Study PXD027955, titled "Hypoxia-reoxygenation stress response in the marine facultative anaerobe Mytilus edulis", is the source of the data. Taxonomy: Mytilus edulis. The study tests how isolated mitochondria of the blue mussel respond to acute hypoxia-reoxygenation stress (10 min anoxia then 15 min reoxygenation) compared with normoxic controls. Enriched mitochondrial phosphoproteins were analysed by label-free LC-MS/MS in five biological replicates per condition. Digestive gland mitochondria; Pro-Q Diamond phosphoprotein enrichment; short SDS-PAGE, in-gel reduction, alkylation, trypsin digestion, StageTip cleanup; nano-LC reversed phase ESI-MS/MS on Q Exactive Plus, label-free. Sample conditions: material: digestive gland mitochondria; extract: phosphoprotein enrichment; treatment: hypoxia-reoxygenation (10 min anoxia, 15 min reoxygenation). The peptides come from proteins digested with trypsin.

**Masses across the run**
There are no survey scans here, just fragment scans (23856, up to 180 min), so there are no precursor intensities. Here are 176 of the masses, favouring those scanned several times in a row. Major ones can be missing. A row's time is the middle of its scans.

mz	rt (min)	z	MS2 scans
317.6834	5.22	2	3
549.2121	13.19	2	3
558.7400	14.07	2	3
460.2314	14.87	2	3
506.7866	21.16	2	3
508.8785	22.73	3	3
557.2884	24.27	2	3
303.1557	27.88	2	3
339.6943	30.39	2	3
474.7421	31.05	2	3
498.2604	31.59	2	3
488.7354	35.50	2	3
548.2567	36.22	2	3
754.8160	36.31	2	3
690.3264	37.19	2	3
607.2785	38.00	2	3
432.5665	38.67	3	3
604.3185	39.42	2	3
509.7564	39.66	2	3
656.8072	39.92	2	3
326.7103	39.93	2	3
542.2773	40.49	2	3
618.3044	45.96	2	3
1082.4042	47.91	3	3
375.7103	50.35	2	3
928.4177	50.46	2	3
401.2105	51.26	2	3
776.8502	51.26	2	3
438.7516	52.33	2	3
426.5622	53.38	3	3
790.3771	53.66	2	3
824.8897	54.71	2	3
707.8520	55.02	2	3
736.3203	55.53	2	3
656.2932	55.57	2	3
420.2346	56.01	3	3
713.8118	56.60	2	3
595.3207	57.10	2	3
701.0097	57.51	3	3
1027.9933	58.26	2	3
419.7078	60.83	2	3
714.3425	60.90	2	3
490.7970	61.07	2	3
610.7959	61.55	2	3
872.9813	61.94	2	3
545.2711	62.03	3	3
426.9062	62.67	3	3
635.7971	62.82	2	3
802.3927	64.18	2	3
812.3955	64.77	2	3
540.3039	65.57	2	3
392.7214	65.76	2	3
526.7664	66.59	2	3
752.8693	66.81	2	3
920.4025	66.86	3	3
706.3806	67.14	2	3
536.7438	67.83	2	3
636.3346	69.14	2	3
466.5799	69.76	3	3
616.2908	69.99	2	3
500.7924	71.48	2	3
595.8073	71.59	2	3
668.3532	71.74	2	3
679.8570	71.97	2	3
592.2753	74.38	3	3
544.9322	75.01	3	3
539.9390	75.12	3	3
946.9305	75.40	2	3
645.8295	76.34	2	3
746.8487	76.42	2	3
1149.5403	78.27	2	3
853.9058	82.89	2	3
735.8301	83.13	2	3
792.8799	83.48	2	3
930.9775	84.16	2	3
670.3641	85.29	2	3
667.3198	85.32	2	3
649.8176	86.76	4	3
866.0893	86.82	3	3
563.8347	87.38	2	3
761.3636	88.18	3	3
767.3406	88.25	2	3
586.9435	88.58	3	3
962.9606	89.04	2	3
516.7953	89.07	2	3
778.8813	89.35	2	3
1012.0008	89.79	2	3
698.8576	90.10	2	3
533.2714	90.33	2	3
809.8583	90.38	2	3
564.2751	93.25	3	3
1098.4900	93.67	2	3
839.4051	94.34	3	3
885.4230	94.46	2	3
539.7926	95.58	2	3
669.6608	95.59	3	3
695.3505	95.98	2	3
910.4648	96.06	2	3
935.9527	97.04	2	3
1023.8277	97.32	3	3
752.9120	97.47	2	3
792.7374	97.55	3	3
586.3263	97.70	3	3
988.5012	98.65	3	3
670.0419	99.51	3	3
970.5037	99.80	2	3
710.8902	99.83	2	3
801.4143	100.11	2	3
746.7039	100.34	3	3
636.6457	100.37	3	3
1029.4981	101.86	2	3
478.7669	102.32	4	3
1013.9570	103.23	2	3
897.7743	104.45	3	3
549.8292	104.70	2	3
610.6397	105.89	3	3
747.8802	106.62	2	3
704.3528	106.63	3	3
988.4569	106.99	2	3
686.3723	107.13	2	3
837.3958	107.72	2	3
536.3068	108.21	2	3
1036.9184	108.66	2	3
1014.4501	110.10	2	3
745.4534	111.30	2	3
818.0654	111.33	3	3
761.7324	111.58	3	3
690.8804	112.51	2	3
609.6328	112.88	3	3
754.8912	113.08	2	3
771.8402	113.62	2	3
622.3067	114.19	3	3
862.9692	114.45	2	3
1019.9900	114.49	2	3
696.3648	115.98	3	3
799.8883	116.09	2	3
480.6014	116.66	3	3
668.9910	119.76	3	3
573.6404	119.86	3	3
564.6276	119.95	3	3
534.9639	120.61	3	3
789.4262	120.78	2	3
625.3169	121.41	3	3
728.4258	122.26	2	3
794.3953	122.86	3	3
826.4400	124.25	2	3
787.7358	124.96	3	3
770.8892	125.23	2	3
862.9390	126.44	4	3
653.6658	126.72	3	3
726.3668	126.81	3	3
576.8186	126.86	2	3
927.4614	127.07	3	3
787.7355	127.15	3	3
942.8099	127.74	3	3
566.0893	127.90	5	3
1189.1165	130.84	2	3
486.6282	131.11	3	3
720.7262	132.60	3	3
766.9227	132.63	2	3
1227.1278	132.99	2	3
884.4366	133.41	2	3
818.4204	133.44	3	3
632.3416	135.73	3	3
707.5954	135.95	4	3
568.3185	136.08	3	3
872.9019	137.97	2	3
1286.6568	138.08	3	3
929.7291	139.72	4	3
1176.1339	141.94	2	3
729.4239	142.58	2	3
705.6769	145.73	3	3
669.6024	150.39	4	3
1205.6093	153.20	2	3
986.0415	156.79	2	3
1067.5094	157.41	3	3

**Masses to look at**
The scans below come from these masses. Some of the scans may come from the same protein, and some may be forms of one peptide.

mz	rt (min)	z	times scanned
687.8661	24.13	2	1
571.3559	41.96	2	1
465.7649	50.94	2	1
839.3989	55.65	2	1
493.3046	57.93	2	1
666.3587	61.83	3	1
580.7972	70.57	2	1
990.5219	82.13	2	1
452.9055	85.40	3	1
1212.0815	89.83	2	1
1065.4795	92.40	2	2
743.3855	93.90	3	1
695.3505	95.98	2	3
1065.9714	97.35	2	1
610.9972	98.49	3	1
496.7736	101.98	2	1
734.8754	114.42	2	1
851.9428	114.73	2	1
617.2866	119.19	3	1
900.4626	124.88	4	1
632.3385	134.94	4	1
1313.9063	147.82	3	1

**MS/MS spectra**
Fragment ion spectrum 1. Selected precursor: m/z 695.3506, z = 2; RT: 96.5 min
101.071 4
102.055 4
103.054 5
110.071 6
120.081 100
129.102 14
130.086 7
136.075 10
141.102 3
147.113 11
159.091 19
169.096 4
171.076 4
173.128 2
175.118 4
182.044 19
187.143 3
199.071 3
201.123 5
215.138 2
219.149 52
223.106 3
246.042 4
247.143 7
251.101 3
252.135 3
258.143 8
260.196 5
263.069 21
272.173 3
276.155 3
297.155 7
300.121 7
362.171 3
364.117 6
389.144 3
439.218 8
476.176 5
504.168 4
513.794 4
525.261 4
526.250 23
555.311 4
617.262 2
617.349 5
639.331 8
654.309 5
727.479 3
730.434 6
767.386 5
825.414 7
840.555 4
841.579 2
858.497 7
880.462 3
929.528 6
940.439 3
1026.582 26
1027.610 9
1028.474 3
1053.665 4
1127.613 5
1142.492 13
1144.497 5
Sequence: DM[+15.9949]TPAQIDEILK
Conf.: 99%
Competing matches: none
Source protein: Sodium/potassium-transporting ATPase subunit alpha (MEDL_12632, A0A8S3QQF6)
Matched peaks: 101.071 [imm Q]; 102.055 [imm E]; 129.102 [y1-H2O]; 130.086 [y1-NH3]; 147.113 [y1]; 199.071 [b2-CH4SO]; 260.196 [y2]; 263.069 [b2]; 297.155 [int. PAQ]; 300.121 [b3-CH4SO]; 364.117 [b3]; 513.794 [y9^2]; 555.311 [y10-H2O^2]; 617.349 [y5]; 654.309 [int. PAQIDE]; 730.434 [y6]; 858.497 [y7]; 929.528 [y8]; 1026.582 [y9]
Likely also present: FVDSDWISYEK/2 at m/z 694.82, with 247.143 [b2]; 276.155 [y2]; 362.171 [b3]; 439.218 [y3]; 526.250 [y4]; 639.331 [y5]; 825.414 [y6]; 940.439 [y7]; 1142.492 [y9]

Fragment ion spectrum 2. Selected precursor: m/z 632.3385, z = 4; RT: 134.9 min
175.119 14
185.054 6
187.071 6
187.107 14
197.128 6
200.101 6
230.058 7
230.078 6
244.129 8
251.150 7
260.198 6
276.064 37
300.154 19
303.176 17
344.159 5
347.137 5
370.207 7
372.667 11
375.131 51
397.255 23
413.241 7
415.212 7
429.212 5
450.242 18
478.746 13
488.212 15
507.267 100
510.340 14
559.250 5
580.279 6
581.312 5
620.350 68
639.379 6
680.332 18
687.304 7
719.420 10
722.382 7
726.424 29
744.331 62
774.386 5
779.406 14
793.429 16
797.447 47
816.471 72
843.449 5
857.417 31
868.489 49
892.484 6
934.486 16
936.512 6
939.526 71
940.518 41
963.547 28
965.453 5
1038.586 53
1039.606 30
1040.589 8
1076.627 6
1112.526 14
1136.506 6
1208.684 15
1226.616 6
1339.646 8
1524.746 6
Sequence: SVGEIIKDYDSDKLFPVLGFGAR
Conf.: 99%
Competing matches: none
Source protein: Nicotinic receptor-associated protein 1,Protein BONZAI 1,Protein BONZAI 2,Copine-5,Copine-8,Copine-1,Copine-2,Copine-A,Copine-4,Cop ine-9,Copine-7,Copine-6,Protein BONZAI 3,Copine-3 (MEDL_65607, A0A8S3V7M3)
Matched peaks: 175.119 [y1]; 187.107 [b2]; 244.129 [b3]; 300.154 [int. GEI]; 303.176 [y3]; 413.241 [int. GEII]; 450.242 [y4]; 507.267 [y5]; 620.350 [y6]; 719.420 [y7]; 816.471 [y8]; 963.547 [y9]; 1076.627 [y10]

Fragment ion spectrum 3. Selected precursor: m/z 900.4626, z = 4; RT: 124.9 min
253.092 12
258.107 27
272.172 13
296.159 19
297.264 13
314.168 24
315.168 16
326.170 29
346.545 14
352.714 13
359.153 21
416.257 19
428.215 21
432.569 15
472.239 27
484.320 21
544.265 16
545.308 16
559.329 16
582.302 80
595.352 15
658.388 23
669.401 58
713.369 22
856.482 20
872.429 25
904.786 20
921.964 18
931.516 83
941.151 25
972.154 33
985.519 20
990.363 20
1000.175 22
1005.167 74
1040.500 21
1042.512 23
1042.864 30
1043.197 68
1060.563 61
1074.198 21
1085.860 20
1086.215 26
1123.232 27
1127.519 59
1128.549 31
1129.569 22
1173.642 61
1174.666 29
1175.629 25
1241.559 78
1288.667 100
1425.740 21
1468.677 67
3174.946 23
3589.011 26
Sequence: LTEQITSLTEDRENLLTSQHDLESSVLELQR as its M+1 isotope
Conf.: 90%
Competing matches: none
Source protein: GOLGA2 (MEDL_26726, A0A8S3RVI3)
Matched peaks: 326.170 [b3-H2O]; 359.153 [int. TEQ]; 416.257 [y3]; 472.239 [b4]; 545.308 [y4]; 658.388 [y5]; 713.369 [y12^2]; 872.429 [b15^2]; 904.786 [y23^3]; 931.516 [y8]; 1005.167 [y26^3]; 1042.864 [y27^3]; 1043.197 [y27^3 iso1]; 1060.563 [y9]; 1128.549 [y29^3]; 1173.642 [y10]; 1288.667 [y11]; 1425.740 [y12]

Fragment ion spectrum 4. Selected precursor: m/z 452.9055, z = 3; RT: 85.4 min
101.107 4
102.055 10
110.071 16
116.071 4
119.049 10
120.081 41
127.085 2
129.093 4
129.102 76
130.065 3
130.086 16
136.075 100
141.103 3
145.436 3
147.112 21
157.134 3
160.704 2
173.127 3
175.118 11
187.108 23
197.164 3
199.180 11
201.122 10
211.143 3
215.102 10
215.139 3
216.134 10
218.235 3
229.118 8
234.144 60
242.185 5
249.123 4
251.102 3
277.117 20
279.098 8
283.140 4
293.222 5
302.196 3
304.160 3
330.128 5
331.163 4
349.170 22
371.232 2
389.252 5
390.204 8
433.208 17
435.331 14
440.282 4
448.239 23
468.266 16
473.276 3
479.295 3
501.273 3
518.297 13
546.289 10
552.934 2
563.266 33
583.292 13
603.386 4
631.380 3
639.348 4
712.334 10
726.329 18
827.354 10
Sequence: LKFEIYDVDSK
Conf.: 99%
Competing matches: none
Source protein: Nicotinic receptor-associated protein 1,Protein BONZAI 1,Protein BONZAI 2,Copine-5,Copine-8,Copine-1,Copine-2,Copine-A,Copine-4,Cop ine-9,Copine-7,Copine-6,Protein BONZAI 3,Copine-3 (MEDL_65607, A0A8S3V7M3)
Matched peaks: 101.107 [imm K]; 102.055 [imm E]; 120.081 [imm F]; 129.102 [y1-H2O]; 130.086 [y1-NH3]; 136.075 [imm Y]; 147.112 [y1]; 187.108 [int. DV-CO]; 215.102 [int. DV]; 216.134 [y2-H2O]; 234.144 [y2]; 242.185 [b2]; 249.123 [int. FE-CO]; 251.102 [int. YD-CO]; 277.117 [int. FE]; 279.098 [int. YD]; 330.128 [int. DVD]; 331.163 [y3-H2O]; 349.170 [y3]; 389.252 [b3]; 390.204 [int. FEI]; 448.239 [y4]; 501.273 [b4-NH3]; 518.297 [b4]; 563.266 [y5]; 603.386 [a5]; 631.380 [b5]; 726.329 [y6]

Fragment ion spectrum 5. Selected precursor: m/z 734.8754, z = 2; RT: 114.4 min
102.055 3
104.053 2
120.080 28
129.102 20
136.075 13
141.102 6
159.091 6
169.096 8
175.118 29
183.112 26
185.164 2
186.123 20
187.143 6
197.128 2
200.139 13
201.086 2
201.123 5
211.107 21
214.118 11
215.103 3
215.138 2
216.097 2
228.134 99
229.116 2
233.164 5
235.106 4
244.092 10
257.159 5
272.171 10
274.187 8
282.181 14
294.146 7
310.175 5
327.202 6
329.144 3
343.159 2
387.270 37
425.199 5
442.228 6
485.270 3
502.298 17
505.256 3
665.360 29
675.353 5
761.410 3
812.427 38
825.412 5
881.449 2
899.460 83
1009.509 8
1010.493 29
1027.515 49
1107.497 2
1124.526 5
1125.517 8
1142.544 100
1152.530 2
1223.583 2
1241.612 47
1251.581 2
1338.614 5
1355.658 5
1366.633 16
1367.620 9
Sequence: LNVDQSFYDLVR
Conf.: 99%
Competing matches: none
Source protein: RRAS2 (MEDL_10240, A0A8S3QG56)
Matched peaks: 120.080 [imm F]; 136.075 [imm Y]; 175.118 [y1]; 186.123 [int. NV-CO]; 200.139 [a2]; 201.123 [int. DL-CO]; 211.107 [b2-NH3]; 214.118 [int. NV]; 215.103 [int. VD]; 216.097 [int. QS]; 228.134 [b2]; 229.116 [int. DL]; 235.106 [int. SF]; 244.092 [int. DQ]; 257.159 [y2-NH3]; 274.187 [y2]; 310.175 [b3-NH3]; 327.202 [b3]; 329.144 [int. NVD]; 343.159 [int. VDQ]; 387.270 [y3]; 425.199 [b4-NH3]; 442.228 [b4]; 485.270 [y4-NH3]; 502.298 [y4]; 505.256 [y8-H2O^2]; 665.360 [y5]; 812.427 [y6]; 881.449 [y7-H2O]; 899.460 [y7]; 1009.509 [y8-H2O]; 1010.493 [y8-NH3]; 1027.515 [y8]; 1124.526 [y9-H2O]; 1125.517 [y9-NH3]; 1142.544 [y9]; 1241.612 [y10]; 1355.658 [y11]

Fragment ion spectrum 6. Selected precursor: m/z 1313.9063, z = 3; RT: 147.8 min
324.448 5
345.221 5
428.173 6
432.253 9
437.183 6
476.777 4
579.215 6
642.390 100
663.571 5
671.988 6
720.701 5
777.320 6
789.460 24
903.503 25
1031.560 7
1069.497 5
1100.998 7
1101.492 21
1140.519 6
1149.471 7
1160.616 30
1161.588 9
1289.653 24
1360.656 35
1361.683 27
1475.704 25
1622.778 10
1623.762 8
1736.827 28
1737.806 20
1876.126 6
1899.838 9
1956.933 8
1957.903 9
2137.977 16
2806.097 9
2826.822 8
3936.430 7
Sequence: VLGFC[+57.0215]DYFM[+15.9949]PSDQYPM[+15.9949]GYNFDAEEQNFPLSGLR
Conf.: 90%
Competing matches: none
Source protein: Sodium/potassium-transporting ATPase subunit alpha (MEDL_12632, A0A8S3QQF6)
Matched peaks: 345.221 [y3]; 432.253 [y4]; 642.390 [y6]; 789.460 [y7]; 903.503 [y8]; 1031.560 [y9]; 1100.998 [y19^2]; 1149.471 [b9]; 1160.616 [y10]; 1289.653 [y11]; 1475.704 [y13]; 1622.778 [y14]; 1736.827 [y15]; 1956.933 [y17]

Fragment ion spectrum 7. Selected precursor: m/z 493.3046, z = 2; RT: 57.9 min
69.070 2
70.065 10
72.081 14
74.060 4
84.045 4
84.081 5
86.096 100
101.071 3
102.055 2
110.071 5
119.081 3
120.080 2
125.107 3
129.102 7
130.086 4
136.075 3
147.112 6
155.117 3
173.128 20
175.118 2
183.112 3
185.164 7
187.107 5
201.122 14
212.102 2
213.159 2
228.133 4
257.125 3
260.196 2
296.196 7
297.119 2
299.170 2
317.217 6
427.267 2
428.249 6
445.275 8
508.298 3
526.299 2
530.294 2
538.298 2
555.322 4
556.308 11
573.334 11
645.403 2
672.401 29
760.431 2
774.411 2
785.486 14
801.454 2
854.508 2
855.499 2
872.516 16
Sequence: LSIVQQGLK
Conf.: 99%
Competing matches: none
Source protein: Sodium/potassium-transporting ATPase subunit alpha (MEDL_12632, A0A8S3QQF6)
Matched peaks: 72.081 [imm V]; 84.045 [imm Q-NH3]; 84.081 [imm K-NH3]; 86.096 [imm L/I]; 101.071 [imm Q]; 129.102 [y1-H2O]; 130.086 [y1-NH3]; 147.112 [y1]; 173.128 [a2]; 183.112 [b2-H2O]; 185.164 [int. IV-CO]; 201.122 [b2]; 213.159 [int. IV]; 228.133 [int. VQ]; 257.125 [int. QQ]; 260.196 [y2]; 296.196 [b3-H2O]; 299.170 [int. QGL]; 317.217 [y3]; 427.267 [y4-H2O]; 428.249 [y4-NH3]; 445.275 [y4]; 556.308 [y5-NH3]; 573.334 [y5]; 672.401 [y6]; 785.486 [y7]; 854.508 [y8-H2O]; 872.516 [y8]

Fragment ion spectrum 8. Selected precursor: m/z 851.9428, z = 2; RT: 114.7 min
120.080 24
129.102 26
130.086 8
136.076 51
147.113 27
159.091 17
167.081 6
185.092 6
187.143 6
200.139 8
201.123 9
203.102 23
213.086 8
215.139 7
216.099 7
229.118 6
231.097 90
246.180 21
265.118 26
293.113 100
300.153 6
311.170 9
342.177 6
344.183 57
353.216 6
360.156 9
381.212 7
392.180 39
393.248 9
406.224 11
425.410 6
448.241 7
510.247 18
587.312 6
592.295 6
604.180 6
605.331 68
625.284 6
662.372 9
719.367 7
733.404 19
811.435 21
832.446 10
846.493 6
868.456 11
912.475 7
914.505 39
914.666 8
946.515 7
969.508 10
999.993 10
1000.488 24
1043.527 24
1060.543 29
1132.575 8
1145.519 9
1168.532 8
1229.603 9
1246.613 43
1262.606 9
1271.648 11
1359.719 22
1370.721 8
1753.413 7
Sequence: TEIIWNNLNPDFVK
Conf.: 99%
Competing matches: none
Source protein: Nicotinic receptor-associated protein 1,Protein BONZAI 1,Protein BONZAI 2,Copine-5,Copine-8,Copine-1,Copine-2,Copine-A,Copine-4,Cop ine-9,Copine-7,Copine-6,Protein BONZAI 3,Copine-3 (MEDL_65607, A0A8S3V7M3)
Matched peaks: 120.080 [imm F]; 129.102 [y1-H2O]; 130.086 [y1-NH3]; 147.113 [y1]; 159.091 [imm W]; 203.102 [a2]; 213.086 [b2-H2O]; 231.097 [b2]; 246.180 [y2]; 342.177 [int. NNL]; 344.183 [b3]; 360.156 [int. PDF]; 393.248 [y3]; 587.312 [y5-H2O]; 605.331 [y5]; 719.367 [y6]; 832.446 [y7]; 946.515 [y8]; 1043.527 [y9-NH3]; 1060.543 [y9]; 1229.603 [y10-NH3]; 1246.613 [y10]; 1359.719 [y11]

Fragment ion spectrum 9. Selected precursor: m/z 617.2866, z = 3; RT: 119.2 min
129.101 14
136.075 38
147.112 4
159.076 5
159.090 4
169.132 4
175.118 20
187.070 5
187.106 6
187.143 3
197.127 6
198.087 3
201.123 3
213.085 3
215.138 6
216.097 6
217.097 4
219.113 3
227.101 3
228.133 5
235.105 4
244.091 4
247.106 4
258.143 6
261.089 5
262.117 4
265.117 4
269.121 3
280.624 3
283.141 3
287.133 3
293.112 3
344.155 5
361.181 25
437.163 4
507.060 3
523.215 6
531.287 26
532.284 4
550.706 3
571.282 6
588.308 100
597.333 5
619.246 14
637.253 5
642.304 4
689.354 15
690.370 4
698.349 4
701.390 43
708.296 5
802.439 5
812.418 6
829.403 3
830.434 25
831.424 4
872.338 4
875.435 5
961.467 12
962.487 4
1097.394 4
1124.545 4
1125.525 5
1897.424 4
Sequence: EYFNTAYMELGGLGER
Conf.: 99%
Competing matches: none
Source protein: Sodium/potassium-transporting ATPase subunit alpha (MEDL_12632, A0A8S3QQF6)
Matched peaks: 136.075 [imm Y]; 159.076 [int. GE-CO]; 175.118 [y1]; 187.070 [int. GE]; 198.087 [int. NT-H2O]; 216.097 [int. NT]; 228.133 [int. LGG]; 235.105 [int. AY]; 261.089 [int. ME]; 262.117 [int. FN]; 265.117 [a2]; 287.133 [y2-NH3]; 293.112 [b2]; 344.155 [y3-NH3]; 361.181 [y3]; 531.287 [y5]; 571.282 [y6-NH3]; 588.308 [y6]; 637.253 [b5-H2O]; 701.390 [y7]; 708.296 [b6-H2O]; 812.418 [y8-H2O]; 830.434 [y8]; 872.338 [b7-NH3]; 961.467 [y9]; 1124.545 [y10]

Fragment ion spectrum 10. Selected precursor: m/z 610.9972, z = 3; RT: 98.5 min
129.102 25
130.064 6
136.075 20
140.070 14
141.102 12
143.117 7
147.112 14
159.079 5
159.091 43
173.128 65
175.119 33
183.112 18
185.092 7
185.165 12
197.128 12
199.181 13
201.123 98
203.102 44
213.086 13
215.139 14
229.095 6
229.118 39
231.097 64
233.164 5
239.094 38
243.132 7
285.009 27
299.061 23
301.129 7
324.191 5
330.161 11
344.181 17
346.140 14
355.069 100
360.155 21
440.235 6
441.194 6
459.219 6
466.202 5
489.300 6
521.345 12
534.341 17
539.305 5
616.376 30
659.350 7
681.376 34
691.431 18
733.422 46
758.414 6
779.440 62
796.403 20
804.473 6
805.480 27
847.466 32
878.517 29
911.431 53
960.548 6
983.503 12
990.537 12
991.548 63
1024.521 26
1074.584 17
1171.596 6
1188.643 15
Relative to scan 8, this peptide measures about 128.10 Da heavier. Recurring here: that scan's b2, b3 and y1. Moved by the same mass: scan 8's y3 to 521.345 (y4 here), y5 to 733.422 (y6 here), y6 to 847.466 (y7 here), y7 to 960.548 (y8 here), y9 to 1188.643 (y10 here).
Sequence: TEIIWNNLNPDFVKK
Conf.: 99%
Competing matches: none
Source protein: Nicotinic receptor-associated protein 1,Protein BONZAI 1,Protein BONZAI 2,Copine-5,Copine-8,Copine-1,Copine-2,Copine-A,Copine-4,Cop ine-9,Copine-7,Copine-6,Protein BONZAI 3,Copine-3 (MEDL_65607, A0A8S3V7M3)
Matched peaks: 129.102 [y1-H2O]; 147.112 [y1]; 159.091 [imm W]; 203.102 [a2]; 213.086 [b2-H2O]; 231.097 [b2]; 344.181 [b3]; 360.155 [int. PDF]; 459.219 [int. PDFV]; 521.345 [y4]; 733.422 [y6]; 847.466 [y7]; 960.548 [y8]; 1074.584 [y9]; 1188.643 [y10]

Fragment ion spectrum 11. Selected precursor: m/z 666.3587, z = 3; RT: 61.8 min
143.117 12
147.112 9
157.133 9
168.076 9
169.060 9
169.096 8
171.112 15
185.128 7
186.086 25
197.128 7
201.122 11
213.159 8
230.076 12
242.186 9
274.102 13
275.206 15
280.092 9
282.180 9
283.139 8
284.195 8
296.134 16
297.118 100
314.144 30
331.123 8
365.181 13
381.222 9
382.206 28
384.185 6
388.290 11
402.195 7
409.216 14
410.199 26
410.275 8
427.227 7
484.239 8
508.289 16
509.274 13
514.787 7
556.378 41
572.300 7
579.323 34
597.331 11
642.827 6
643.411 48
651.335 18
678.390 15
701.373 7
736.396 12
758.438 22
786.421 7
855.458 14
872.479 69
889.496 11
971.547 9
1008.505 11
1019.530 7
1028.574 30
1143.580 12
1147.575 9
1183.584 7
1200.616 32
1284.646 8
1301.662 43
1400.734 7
Sequence: QGQIVAVTGDGVNDSPALKK
Conf.: 99%
Competing matches: none
Source protein: Sodium/potassium-transporting ATPase subunit alpha (MEDL_12632, A0A8S3QQF6)
Matched peaks: 143.117 [int. VA-CO]; 147.112 [y1]; 157.133 [int. AL-CO]; 168.076 [b2-H2O]; 169.060 [b2-NH3]; 169.096 [int. PA]; 171.112 [int. VA]; 185.128 [int. AL]; 186.086 [b2]; 201.122 [int. VT]; 213.159 [int. IV]; 230.076 [int. ND]; 242.186 [int. LK]; 274.102 [int. TGD]; 275.206 [y2]; 282.180 [int. PAL]; 284.195 [int. IVA]; 296.134 [b3-H2O]; 297.118 [b3-NH3]; 314.144 [b3]; 331.123 [int. TGDG]; 388.290 [y3]; 409.216 [b4-H2O]; 410.199 [b4-NH3]; 410.275 [int. PALK]; 427.227 [b4]; 508.289 [b5-H2O]; 509.274 [b5-NH3]; 514.787 [y10^2]; 556.378 [y5]; 572.300 [y11^2]; 579.323 [b6-H2O]; 597.331 [b6]; 642.827 [y13-NH3^2]; 643.411 [y6]; 651.335 [y13^2]; 678.390 [b7-H2O]; 758.438 [y7]; 855.458 [y8-NH3]; 872.479 [y8]; 971.547 [y9]; 1008.505 [b11-H2O]; 1028.574 [y10]; 1183.584 [y12-NH3]; 1200.616 [y12]; 1284.646 [y13-NH3]; 1301.662 [y13]; 1400.734 [y14]

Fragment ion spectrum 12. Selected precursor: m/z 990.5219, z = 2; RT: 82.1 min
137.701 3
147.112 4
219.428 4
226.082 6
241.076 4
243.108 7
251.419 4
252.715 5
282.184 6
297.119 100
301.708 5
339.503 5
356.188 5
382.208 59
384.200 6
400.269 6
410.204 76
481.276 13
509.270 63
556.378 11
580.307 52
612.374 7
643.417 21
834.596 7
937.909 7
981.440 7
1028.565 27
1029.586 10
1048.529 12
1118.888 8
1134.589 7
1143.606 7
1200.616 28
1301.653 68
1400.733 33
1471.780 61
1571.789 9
Relative to scan 11, this peptide measures about 17.03 Da lighter. Shared peaks include that scan's y1, y5, y6, y10, y12, y13 and y14. Moved by the same mass: scan 11's b3 to 297.119, b4 to 410.204, b6 to 580.307.
Sequence: [-17.0265]-QGQIVAVTGDGVNDSPALKK
Conf.: 99%
Competing matches: none
Source protein: Sodium/potassium-transporting ATPase subunit alpha (MEDL_12632, A0A8S3QQF6)
Matched peaks: 147.112 [y1]; 297.119 [b3]; 382.208 [a4]; 410.204 [b4]; 481.276 [a5]; 509.270 [b5]; 556.378 [y5]; 580.307 [b6]; 643.417 [y6]; 1028.565 [y10]; 1143.606 [y11]; 1200.616 [y12]; 1301.653 [y13]; 1400.733 [y14]; 1471.780 [y15]

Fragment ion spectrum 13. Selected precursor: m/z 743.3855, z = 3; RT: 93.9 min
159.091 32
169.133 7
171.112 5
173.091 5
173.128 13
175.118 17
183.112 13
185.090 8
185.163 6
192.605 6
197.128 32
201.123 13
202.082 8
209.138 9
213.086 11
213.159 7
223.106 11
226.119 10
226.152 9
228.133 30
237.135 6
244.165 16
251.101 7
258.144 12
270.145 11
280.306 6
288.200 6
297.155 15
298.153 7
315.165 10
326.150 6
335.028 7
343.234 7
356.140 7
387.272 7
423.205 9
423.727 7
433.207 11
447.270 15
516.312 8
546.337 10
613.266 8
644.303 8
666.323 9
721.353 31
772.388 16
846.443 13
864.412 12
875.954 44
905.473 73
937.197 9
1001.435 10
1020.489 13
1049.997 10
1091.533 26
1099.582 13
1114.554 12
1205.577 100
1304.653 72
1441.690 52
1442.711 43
Sequence: INSYPVIHVNADYPEEVIR
Conf.: 99%
Competing matches: none
Source protein: DHKTD1 (MEDL_4556, A0A8S3Q2S3)
Matched peaks: 169.133 [int. PV-CO]; 175.118 [y1]; 185.163 [int. VI-CO]; 197.128 [int. PV]; 202.082 [int. NS]; 209.138 [int. HV-CO]; 213.159 [int. VI]; 223.106 [int. SY-CO]; 228.133 [b2]; 237.135 [int. HV]; 251.101 [int. SY]; 288.200 [y2]; 297.155 [b3-H2O]; 315.165 [b3]; 387.272 [y3]; 447.270 [int. PVIH]; 516.312 [y4]; 546.337 [int. PVIHV]; 644.303 [y11-NH3^2]; 721.353 [y12^2]; 875.954 [y15^2]; 905.473 [y7]; 1020.489 [y8]; 1091.533 [y9]; 1205.577 [y10]; 1304.653 [y11]; 1441.690 [y12]

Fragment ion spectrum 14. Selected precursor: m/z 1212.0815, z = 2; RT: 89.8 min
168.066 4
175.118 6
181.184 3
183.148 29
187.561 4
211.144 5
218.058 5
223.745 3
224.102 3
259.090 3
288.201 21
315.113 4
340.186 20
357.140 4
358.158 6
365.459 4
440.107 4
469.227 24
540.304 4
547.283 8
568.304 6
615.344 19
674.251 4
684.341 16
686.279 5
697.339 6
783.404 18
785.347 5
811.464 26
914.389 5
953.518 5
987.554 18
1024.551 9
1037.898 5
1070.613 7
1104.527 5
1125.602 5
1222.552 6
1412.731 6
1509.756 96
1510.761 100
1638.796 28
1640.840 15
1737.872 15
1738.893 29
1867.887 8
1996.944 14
Sequence: GC[+57.0215]PIEEVEPSEATAAVVHGSDLR
Conf.: 99%
Competing matches: none
Source protein: Sodium/potassium-transporting ATPase subunit alpha (MEDL_12632, A0A8S3QQF6)
Matched peaks: 175.118 [y1]; 218.058 [b2]; 288.201 [y2]; 315.113 [b3]; 340.186 [int. PIE]; 358.158 [int. EEV]; 469.227 [int. PIEE]; 547.283 [y5]; 684.341 [y6]; 686.279 [b6]; 697.339 [int. PIEEVE]; 783.404 [y7]; 785.347 [b7]; 914.389 [b8]; 953.518 [y9]; 1024.551 [y10]; 1125.602 [y11]; 1412.731 [y14]; 1509.756 [y15]; 1510.761 [y15 iso1]; 1638.796 [y16]; 1737.872 [y17]

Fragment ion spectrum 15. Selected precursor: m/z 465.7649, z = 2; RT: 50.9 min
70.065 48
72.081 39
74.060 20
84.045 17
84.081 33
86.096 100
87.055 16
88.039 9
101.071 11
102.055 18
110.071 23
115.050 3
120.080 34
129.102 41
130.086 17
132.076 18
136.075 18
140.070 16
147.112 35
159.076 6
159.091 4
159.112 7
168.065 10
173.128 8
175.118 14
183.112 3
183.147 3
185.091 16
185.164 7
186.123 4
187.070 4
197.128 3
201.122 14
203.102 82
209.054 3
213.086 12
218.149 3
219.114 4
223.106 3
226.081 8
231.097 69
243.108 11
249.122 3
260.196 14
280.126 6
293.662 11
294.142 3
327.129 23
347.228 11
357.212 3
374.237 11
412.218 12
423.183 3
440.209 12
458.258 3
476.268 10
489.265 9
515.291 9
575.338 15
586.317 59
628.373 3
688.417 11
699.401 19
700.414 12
Sequence: NQLVESLK
Conf.: 99%
Competing matches: none
Source protein: GOLGA2 (MEDL_26726, A0A8S3RVI3)
Matched peaks: 72.081 [imm V]; 84.045 [imm E-H2O]; 84.081 [imm K-NH3]; 86.096 [imm L/I]; 87.055 [a1]; 101.071 [imm Q]; 102.055 [imm E]; 129.102 [y1-H2O]; 130.086 [y1-NH3]; 147.112 [y1]; 226.081 [b2-NH3]; 243.108 [b2]; 260.196 [y2]; 347.228 [y3]; 458.258 [y4-H2O]; 476.268 [y4]; 575.338 [y5]; 688.417 [y6]

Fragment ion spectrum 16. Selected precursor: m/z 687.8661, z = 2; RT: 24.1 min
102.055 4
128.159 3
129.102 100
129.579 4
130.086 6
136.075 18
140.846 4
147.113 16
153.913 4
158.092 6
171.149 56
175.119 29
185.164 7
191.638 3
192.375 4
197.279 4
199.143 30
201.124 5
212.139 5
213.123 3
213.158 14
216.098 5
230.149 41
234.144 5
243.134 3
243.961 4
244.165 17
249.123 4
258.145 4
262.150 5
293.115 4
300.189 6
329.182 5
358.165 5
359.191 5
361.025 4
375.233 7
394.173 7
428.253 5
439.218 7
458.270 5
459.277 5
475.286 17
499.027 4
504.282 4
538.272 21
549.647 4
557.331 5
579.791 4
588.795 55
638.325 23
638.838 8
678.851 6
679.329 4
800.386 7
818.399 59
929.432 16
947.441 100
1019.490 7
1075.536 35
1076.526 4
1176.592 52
Sequence: VVTKEEGQELSR
Conf.: 99%
Competing matches: none
Source protein: RRAS2 (MEDL_10240, A0A8S3QG56)
Matched peaks: 102.055 [imm E]; 158.092 [y1-NH3]; 171.149 [a2]; 175.119 [y1]; 199.143 [b2]; 201.124 [int. VT]; 212.139 [int. TK-H2O]; 230.149 [int. TK]; 243.134 [int. EL]; 258.145 [int. KE]; 262.150 [y2]; 300.189 [b3]; 359.191 [int. TKE]; 375.233 [y3]; 504.282 [y4]; 538.272 [y9^2]; 557.331 [b5]; 579.791 [y10-H2O^2]; 588.795 [y10^2]; 638.325 [y11^2]; 678.851 [p-H2O^2]; 800.386 [y7-H2O]; 818.399 [y7]; 929.432 [y8-H2O]; 947.441 [y8]; 1075.536 [y9]; 1176.592 [y10]

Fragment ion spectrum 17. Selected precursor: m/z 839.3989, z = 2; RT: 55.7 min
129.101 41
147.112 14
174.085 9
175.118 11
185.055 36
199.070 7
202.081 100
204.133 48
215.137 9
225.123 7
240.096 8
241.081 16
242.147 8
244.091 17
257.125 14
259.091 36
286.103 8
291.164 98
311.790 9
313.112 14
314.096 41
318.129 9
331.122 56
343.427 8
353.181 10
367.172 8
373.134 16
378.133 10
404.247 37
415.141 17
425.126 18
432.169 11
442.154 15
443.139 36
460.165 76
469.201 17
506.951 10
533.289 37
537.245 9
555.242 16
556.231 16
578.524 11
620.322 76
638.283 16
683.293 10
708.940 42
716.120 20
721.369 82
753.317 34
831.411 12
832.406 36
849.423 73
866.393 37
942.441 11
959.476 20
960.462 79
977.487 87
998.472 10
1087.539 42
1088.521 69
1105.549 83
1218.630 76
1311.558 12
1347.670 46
Sequence: SNEELQQQTSELSGK
Conf.: 99%
Competing matches: none
Source protein: GOLGA2 (MEDL_26726, A0A8S3RVI3)
Matched peaks: 129.101 [y1-H2O]; 147.112 [y1]; 174.085 [a2]; 185.055 [b2-NH3]; 202.081 [b2]; 204.133 [y2]; 241.081 [int. EE-H2O]; 242.147 [int. LQ]; 244.091 [int. NE]; 257.125 [int. QQ]; 259.091 [int. EE]; 291.164 [y3]; 313.112 [b3-H2O]; 314.096 [b3-NH3]; 318.129 [int. TSE]; 331.122 [b3]; 373.134 [int. NEE]; 404.247 [y4]; 432.169 [a4]; 442.154 [b4-H2O]; 443.139 [b4-NH3]; 460.165 [b4]; 533.289 [y5]; 555.242 [b5-H2O]; 620.322 [y6]; 683.293 [b6-H2O]; 721.369 [y7]; 831.411 [y8-H2O]; 832.406 [y8-NH3]; 849.423 [y8]; 959.476 [y9-H2O]; 960.462 [y9-NH3]; 977.487 [y9]; 1087.539 [y10-H2O]; 1088.521 [y10-NH3]; 1105.549 [y10]; 1218.630 [y11]; 1347.670 [y12]

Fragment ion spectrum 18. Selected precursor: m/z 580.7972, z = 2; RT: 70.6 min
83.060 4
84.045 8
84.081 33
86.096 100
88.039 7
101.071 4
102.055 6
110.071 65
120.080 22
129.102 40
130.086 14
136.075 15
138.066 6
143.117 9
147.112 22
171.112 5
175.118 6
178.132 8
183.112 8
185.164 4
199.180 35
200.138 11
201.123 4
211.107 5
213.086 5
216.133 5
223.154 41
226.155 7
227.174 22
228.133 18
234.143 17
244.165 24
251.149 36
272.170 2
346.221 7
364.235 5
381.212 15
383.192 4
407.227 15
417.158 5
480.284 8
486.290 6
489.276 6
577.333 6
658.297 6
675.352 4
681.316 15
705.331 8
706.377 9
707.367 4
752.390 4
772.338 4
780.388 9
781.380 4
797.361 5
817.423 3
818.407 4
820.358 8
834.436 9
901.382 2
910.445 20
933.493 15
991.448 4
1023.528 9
Sequence: HLIDSDVFSK
Conf.: 90%
Competing matches: none
Source protein: Nicotinic receptor-associated protein 1,Protein BONZAI 1,Protein BONZAI 2,Copine-5,Copine-8,Copine-1,Copine-2,Copine-A,Copine-4,Cop ine-9,Copine-7,Copine-6,Protein BONZAI 3,Copine-3 (MEDL_65607, A0A8S3V7M3)
Matched peaks: 84.081 [imm K-NH3]; 86.096 [imm L/I]; 88.039 [imm D]; 110.071 [imm H]; 120.080 [imm F]; 129.102 [y1-H2O]; 130.086 [y1-NH3]; 147.112 [y1]; 216.133 [y2-H2O]; 223.154 [a2]; 234.143 [y2]; 251.149 [b2]; 346.221 [b3-H2O]; 364.235 [b3]; 381.212 [y3]; 417.158 [int. DSDV]; 480.284 [y4]; 681.316 [b6]; 752.390 [a7]; 780.388 [b7]; 797.361 [y7]; 910.445 [y8]; 1023.528 [y9]
Likely also present: ILVQEGIYPK/2 at m/z 580.34, with 227.174 [b2]; 244.165 [y2]; 407.227 [y3]; 577.333 [y5]; 706.377 [y6]; 834.436 [y7]

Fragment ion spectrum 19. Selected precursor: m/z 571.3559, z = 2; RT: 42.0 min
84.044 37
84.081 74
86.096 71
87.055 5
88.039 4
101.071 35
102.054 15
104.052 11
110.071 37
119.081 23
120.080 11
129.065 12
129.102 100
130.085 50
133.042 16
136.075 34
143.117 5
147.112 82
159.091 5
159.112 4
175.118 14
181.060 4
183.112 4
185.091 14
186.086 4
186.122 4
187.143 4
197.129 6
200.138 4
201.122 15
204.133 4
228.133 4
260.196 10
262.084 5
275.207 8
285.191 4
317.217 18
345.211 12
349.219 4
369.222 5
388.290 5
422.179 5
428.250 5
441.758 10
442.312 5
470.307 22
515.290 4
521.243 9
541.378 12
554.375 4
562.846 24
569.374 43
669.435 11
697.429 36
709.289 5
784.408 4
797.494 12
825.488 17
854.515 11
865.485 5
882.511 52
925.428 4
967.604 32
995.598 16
Compared with scan 7, the neutral mass is about 156.10 Da heavier. Shared peaks include scan 7's y1, y2 and y3.
Sequence: RLSIVQQGLK
Conf.: 99%
Competing matches: none
Source protein: Sodium/potassium-transporting ATPase subunit alpha (MEDL_12632, A0A8S3QQF6)
Matched peaks: 84.044 [imm Q-NH3]; 84.081 [imm K-NH3]; 86.096 [imm L/I]; 101.071 [imm Q]; 129.102 [y1-H2O]; 130.085 [y1-NH3]; 147.112 [y1]; 183.112 [int. LS-H2O]; 186.086 [int. QG]; 200.138 [int. VQ-CO]; 201.122 [int. LS]; 228.133 [int. VQ]; 260.196 [y2]; 285.191 [b5^2]; 317.217 [y3]; 349.219 [b6^2]; 428.250 [y4-NH3]; 441.758 [b8^2]; 442.312 [a4]; 470.307 [b4]; 541.378 [a5]; 562.846 [p-NH3^2]; 569.374 [b5]; 669.435 [a6]; 697.429 [b6]; 797.494 [a7]; 825.488 [b7]; 854.515 [a8]; 865.485 [b8-NH3]; 882.511 [b8]; 967.604 [a9]; 995.598 [b9]

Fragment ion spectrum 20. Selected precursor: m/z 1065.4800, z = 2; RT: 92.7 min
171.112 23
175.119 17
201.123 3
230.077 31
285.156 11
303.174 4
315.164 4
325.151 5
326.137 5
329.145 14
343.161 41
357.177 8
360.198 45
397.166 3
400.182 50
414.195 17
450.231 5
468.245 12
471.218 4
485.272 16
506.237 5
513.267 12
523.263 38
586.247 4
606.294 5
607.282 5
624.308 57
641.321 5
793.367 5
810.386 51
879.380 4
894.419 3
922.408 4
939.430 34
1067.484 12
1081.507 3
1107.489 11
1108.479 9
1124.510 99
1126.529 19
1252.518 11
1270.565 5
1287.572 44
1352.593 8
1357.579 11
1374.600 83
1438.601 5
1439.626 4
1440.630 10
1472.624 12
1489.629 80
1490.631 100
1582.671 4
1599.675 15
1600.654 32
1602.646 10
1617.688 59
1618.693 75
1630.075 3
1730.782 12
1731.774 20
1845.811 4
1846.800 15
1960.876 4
Sequence: AVNDLQDSYGQEWTYGQR
Conf.: 99%
Competing matches: none
Source protein: Sodium/potassium-transporting ATPase subunit alpha (MEDL_12632, A0A8S3QQF6)
Matched peaks: 171.112 [b2]; 175.119 [y1]; 230.077 [int. ND]; 285.156 [b3]; 303.174 [y2]; 329.145 [int. VND]; 343.161 [int. NDL]; 357.177 [int. DLQ]; 360.198 [y3]; 400.182 [b4]; 471.218 [int. NDLQ]; 485.272 [a5]; 506.237 [y4-NH3]; 513.267 [b5]; 523.263 [y4]; 606.294 [y5-H2O]; 607.282 [y5-NH3]; 624.308 [y5]; 641.321 [b6]; 793.367 [y6-NH3]; 810.386 [y6]; 922.408 [y7-NH3]; 939.430 [y7]; 1067.484 [y8]; 1107.489 [y9-NH3]; 1124.510 [y9]; 1287.572 [y10]; 1357.579 [y11-NH3]; 1374.600 [y11]; 1489.629 [y12]; 1490.631 [y12 iso1]; 1599.675 [y13-H2O]; 1600.654 [y13-NH3]; 1617.688 [y13]; 1618.693 [y13 iso1]; 1730.782 [y14]; 1731.774 [y14 iso1]; 1845.811 [y15]

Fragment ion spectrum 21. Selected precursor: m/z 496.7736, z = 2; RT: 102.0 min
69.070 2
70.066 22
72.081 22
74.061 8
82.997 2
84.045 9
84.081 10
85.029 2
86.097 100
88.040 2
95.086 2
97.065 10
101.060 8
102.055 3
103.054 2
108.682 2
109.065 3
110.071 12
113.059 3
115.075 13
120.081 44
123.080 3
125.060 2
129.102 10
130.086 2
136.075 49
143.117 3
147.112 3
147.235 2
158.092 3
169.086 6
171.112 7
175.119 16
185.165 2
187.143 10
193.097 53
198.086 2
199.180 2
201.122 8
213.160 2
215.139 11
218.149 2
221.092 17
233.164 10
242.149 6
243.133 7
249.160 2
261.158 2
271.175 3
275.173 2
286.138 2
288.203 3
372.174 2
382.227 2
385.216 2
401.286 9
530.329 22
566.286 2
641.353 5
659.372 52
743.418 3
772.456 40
Sequence: GYLEEILR
Conf.: 99%
Competing matches: none
Source protein: RUN domain-containing protein 3A,RUN domain-containing protein 3B (MEDL_37965, A0A8S3SVL1)
Matched peaks: 84.045 [imm E-H2O]; 86.097 [imm L/I]; 102.055 [imm E]; 136.075 [imm Y]; 158.092 [y1-NH3]; 175.119 [y1]; 193.097 [a2]; 215.139 [int. LE-CO]; 221.092 [b2]; 243.133 [int. LE]; 271.175 [y2-NH3]; 288.203 [y2]; 372.174 [int. LEE]; 401.286 [y3]; 530.329 [y4]; 659.372 [y5]; 772.456 [y6]

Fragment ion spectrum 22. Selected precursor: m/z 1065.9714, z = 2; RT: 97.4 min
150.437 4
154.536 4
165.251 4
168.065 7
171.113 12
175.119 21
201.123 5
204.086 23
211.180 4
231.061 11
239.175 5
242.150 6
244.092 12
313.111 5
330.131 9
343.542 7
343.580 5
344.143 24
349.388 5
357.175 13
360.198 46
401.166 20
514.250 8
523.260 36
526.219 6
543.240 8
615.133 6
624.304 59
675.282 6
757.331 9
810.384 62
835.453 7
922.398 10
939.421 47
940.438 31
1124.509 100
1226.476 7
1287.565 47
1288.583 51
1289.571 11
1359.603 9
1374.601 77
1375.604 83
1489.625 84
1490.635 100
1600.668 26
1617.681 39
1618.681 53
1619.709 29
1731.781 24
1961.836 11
Compared with scan 20, this peptide measures about 0.98 Da heavier. Recurring here: that scan's y5, y6, y7, y9, y10, y11, y12 and y13. Shifted by that mass: scan 20's b4 to 401.166, b5 to 514.250.
Sequence: AVN[+0.9840]DLQDSYGQEWTYGQR
Conf.: 98%
Competing matches: none
Source protein: Sodium/potassium-transporting ATPase subunit alpha (MEDL_12632, A0A8S3QQF6)
Matched peaks: 171.113 [b2]; 175.119 [y1]; 231.061 [int. N[+0.9840]D]; 242.150 [int. LQ]; 244.092 [int. QD]; 344.143 [int. N[+0.9840]DL]; 357.175 [int. DLQ]; 360.198 [y3]; 401.166 [b4]; 514.250 [b5]; 523.260 [y4]; 624.304 [y5]; 757.331 [b7]; 810.384 [y6]; 922.398 [y7-NH3]; 939.421 [y7]; 1124.509 [y9]; 1287.565 [y10]; 1374.601 [y11]; 1375.604 [y11 iso1]; 1489.625 [y12]; 1490.635 [y12 iso1]; 1600.668 [y13-NH3]; 1617.681 [y13]; 1618.681 [y13 iso1]

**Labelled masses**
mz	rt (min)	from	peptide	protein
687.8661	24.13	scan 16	VVTKEEGQELSR	RRAS2 (A0A8S3QG56)
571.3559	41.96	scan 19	RLSIVQQGLK	Sodium/potassium-transporting ATPase subunit alpha (A0A8S3QQF6)
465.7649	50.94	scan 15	NQLVESLK	GOLGA2 (A0A8S3RVI3)
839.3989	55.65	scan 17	SNEELQQQTSELSGK	GOLGA2 (A0A8S3RVI3)
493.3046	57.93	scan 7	LSIVQQGLK	Sodium/potassium-transporting ATPase subunit alpha (A0A8S3QQF6)
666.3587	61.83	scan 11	QGQIVAVTGDGVNDSPALKK	Sodium/potassium-transporting ATPase subunit alpha (A0A8S3QQF6)
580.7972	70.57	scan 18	HLIDSDVFSK	Nicotinic receptor-associated protein 1,Protein BONZAI 1,Protein BONZAI 2,Copine-5,Copine-8,Copine-1,Copine-2,Copine-A,Copine-4,Cop ine-9,Copine-7,Copine-6,Protein BONZAI 3,Copine-3 (A0A8S3V7M3)
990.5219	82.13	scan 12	[-17.0265]-QGQIVAVTGDGVNDSPALKK	Sodium/potassium-transporting ATPase subunit alpha (A0A8S3QQF6)
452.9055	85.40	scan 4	LKFEIYDVDSK	Nicotinic receptor-associated protein 1,Protein BONZAI 1,Protein BONZAI 2,Copine-5,Copine-8,Copine-1,Copine-2,Copine-A,Copine-4,Cop ine-9,Copine-7,Copine-6,Protein BONZAI 3,Copine-3 (A0A8S3V7M3)
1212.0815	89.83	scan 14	GC[+57.0215]PIEEVEPSEATAAVVHGSDLR	Sodium/potassium-transporting ATPase subunit alpha (A0A8S3QQF6)
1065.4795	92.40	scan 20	AVNDLQDSYGQEWTYGQR	Sodium/potassium-transporting ATPase subunit alpha (A0A8S3QQF6)
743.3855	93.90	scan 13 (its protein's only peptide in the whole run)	INSYPVIHVNADYPEEVIR	DHKTD1 (A0A8S3Q2S3) (rests on one peptide)
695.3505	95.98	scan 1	DM[+15.9949]TPAQIDEILK	Sodium/potassium-transporting ATPase subunit alpha (A0A8S3QQF6)
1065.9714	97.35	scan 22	AVN[+0.9840]DLQDSYGQEWTYGQR	Sodium/potassium-transporting ATPase subunit alpha (A0A8S3QQF6)
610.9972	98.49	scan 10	TEIIWNNLNPDFVKK	Nicotinic receptor-associated protein 1,Protein BONZAI 1,Protein BONZAI 2,Copine-5,Copine-8,Copine-1,Copine-2,Copine-A,Copine-4,Cop ine-9,Copine-7,Copine-6,Protein BONZAI 3,Copine-3 (A0A8S3V7M3)
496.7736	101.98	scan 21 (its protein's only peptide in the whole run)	GYLEEILR	RUN domain-containing protein 3A,RUN domain-containing protein 3B (A0A8S3SVL1) (rests on one peptide)
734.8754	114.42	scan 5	LNVDQSFYDLVR	RRAS2 (A0A8S3QG56)
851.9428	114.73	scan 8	TEIIWNNLNPDFVK	Nicotinic receptor-associated protein 1,Protein BONZAI 1,Protein BONZAI 2,Copine-5,Copine-8,Copine-1,Copine-2,Copine-A,Copine-4,Cop ine-9,Copine-7,Copine-6,Protein BONZAI 3,Copine-3 (A0A8S3V7M3)
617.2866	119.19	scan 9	EYFNTAYMELGGLGER	Sodium/potassium-transporting ATPase subunit alpha (A0A8S3QQF6)
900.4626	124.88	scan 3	LTEQITSLTEDRENLLTSQHDLESSVLELQR as its M+1 isotope	GOLGA2 (A0A8S3RVI3)
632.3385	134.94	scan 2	SVGEIIKDYDSDKLFPVLGFGAR	Nicotinic receptor-associated protein 1,Protein BONZAI 1,Protein BONZAI 2,Copine-5,Copine-8,Copine-1,Copine-2,Copine-A,Copine-4,Cop ine-9,Copine-7,Copine-6,Protein BONZAI 3,Copine-3 (A0A8S3V7M3)
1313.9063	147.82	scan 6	VLGFC[+57.0215]DYFM[+15.9949]PSDQYPM[+15.9949]GYNFDAEEQNFPLSGLR	Sodium/potassium-transporting ATPase subunit alpha (A0A8S3QQF6)

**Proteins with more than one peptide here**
- Scans 1, 6, 7, 9, 11, 12, 14, 19, 20 and 22: 8 peptides of Sodium/potassium-transporting ATPase subunit alpha (MEDL_12632, A0A8S3QQF6). These scans cover residues 546-594, 659-693, 718-737, 904-921 and 951-960 of its 1033 residues.
- Scans 2, 4, 8, 10 and 18: 5 peptides of Nicotinic receptor-associated protein 1,Protein BONZAI 1,Protein BONZAI 2,Copine-5,Copine-8,Copine-1,Copine-2,Copine-A,Copine-4,Cop ine-9,Copine-7,Copine-6,Protein BONZAI 3,Copine-3 (MEDL_65607, A0A8S3V7M3). These scans cover residues 26-35, 58-72, 85-95 and 340-362 of its 562 residues.
- Scans 3, 15 and 17: 3 peptides of GOLGA2 (MEDL_26726, A0A8S3RVI3). These scans cover residues 268-282, 377-407 and 668-675 of its 979 residues.
- Scans 5 and 16: 2 peptides of RRAS2 (MEDL_10240, A0A8S3QG56). These scans cover residues 135-146 and 161-172 of its 202 residues.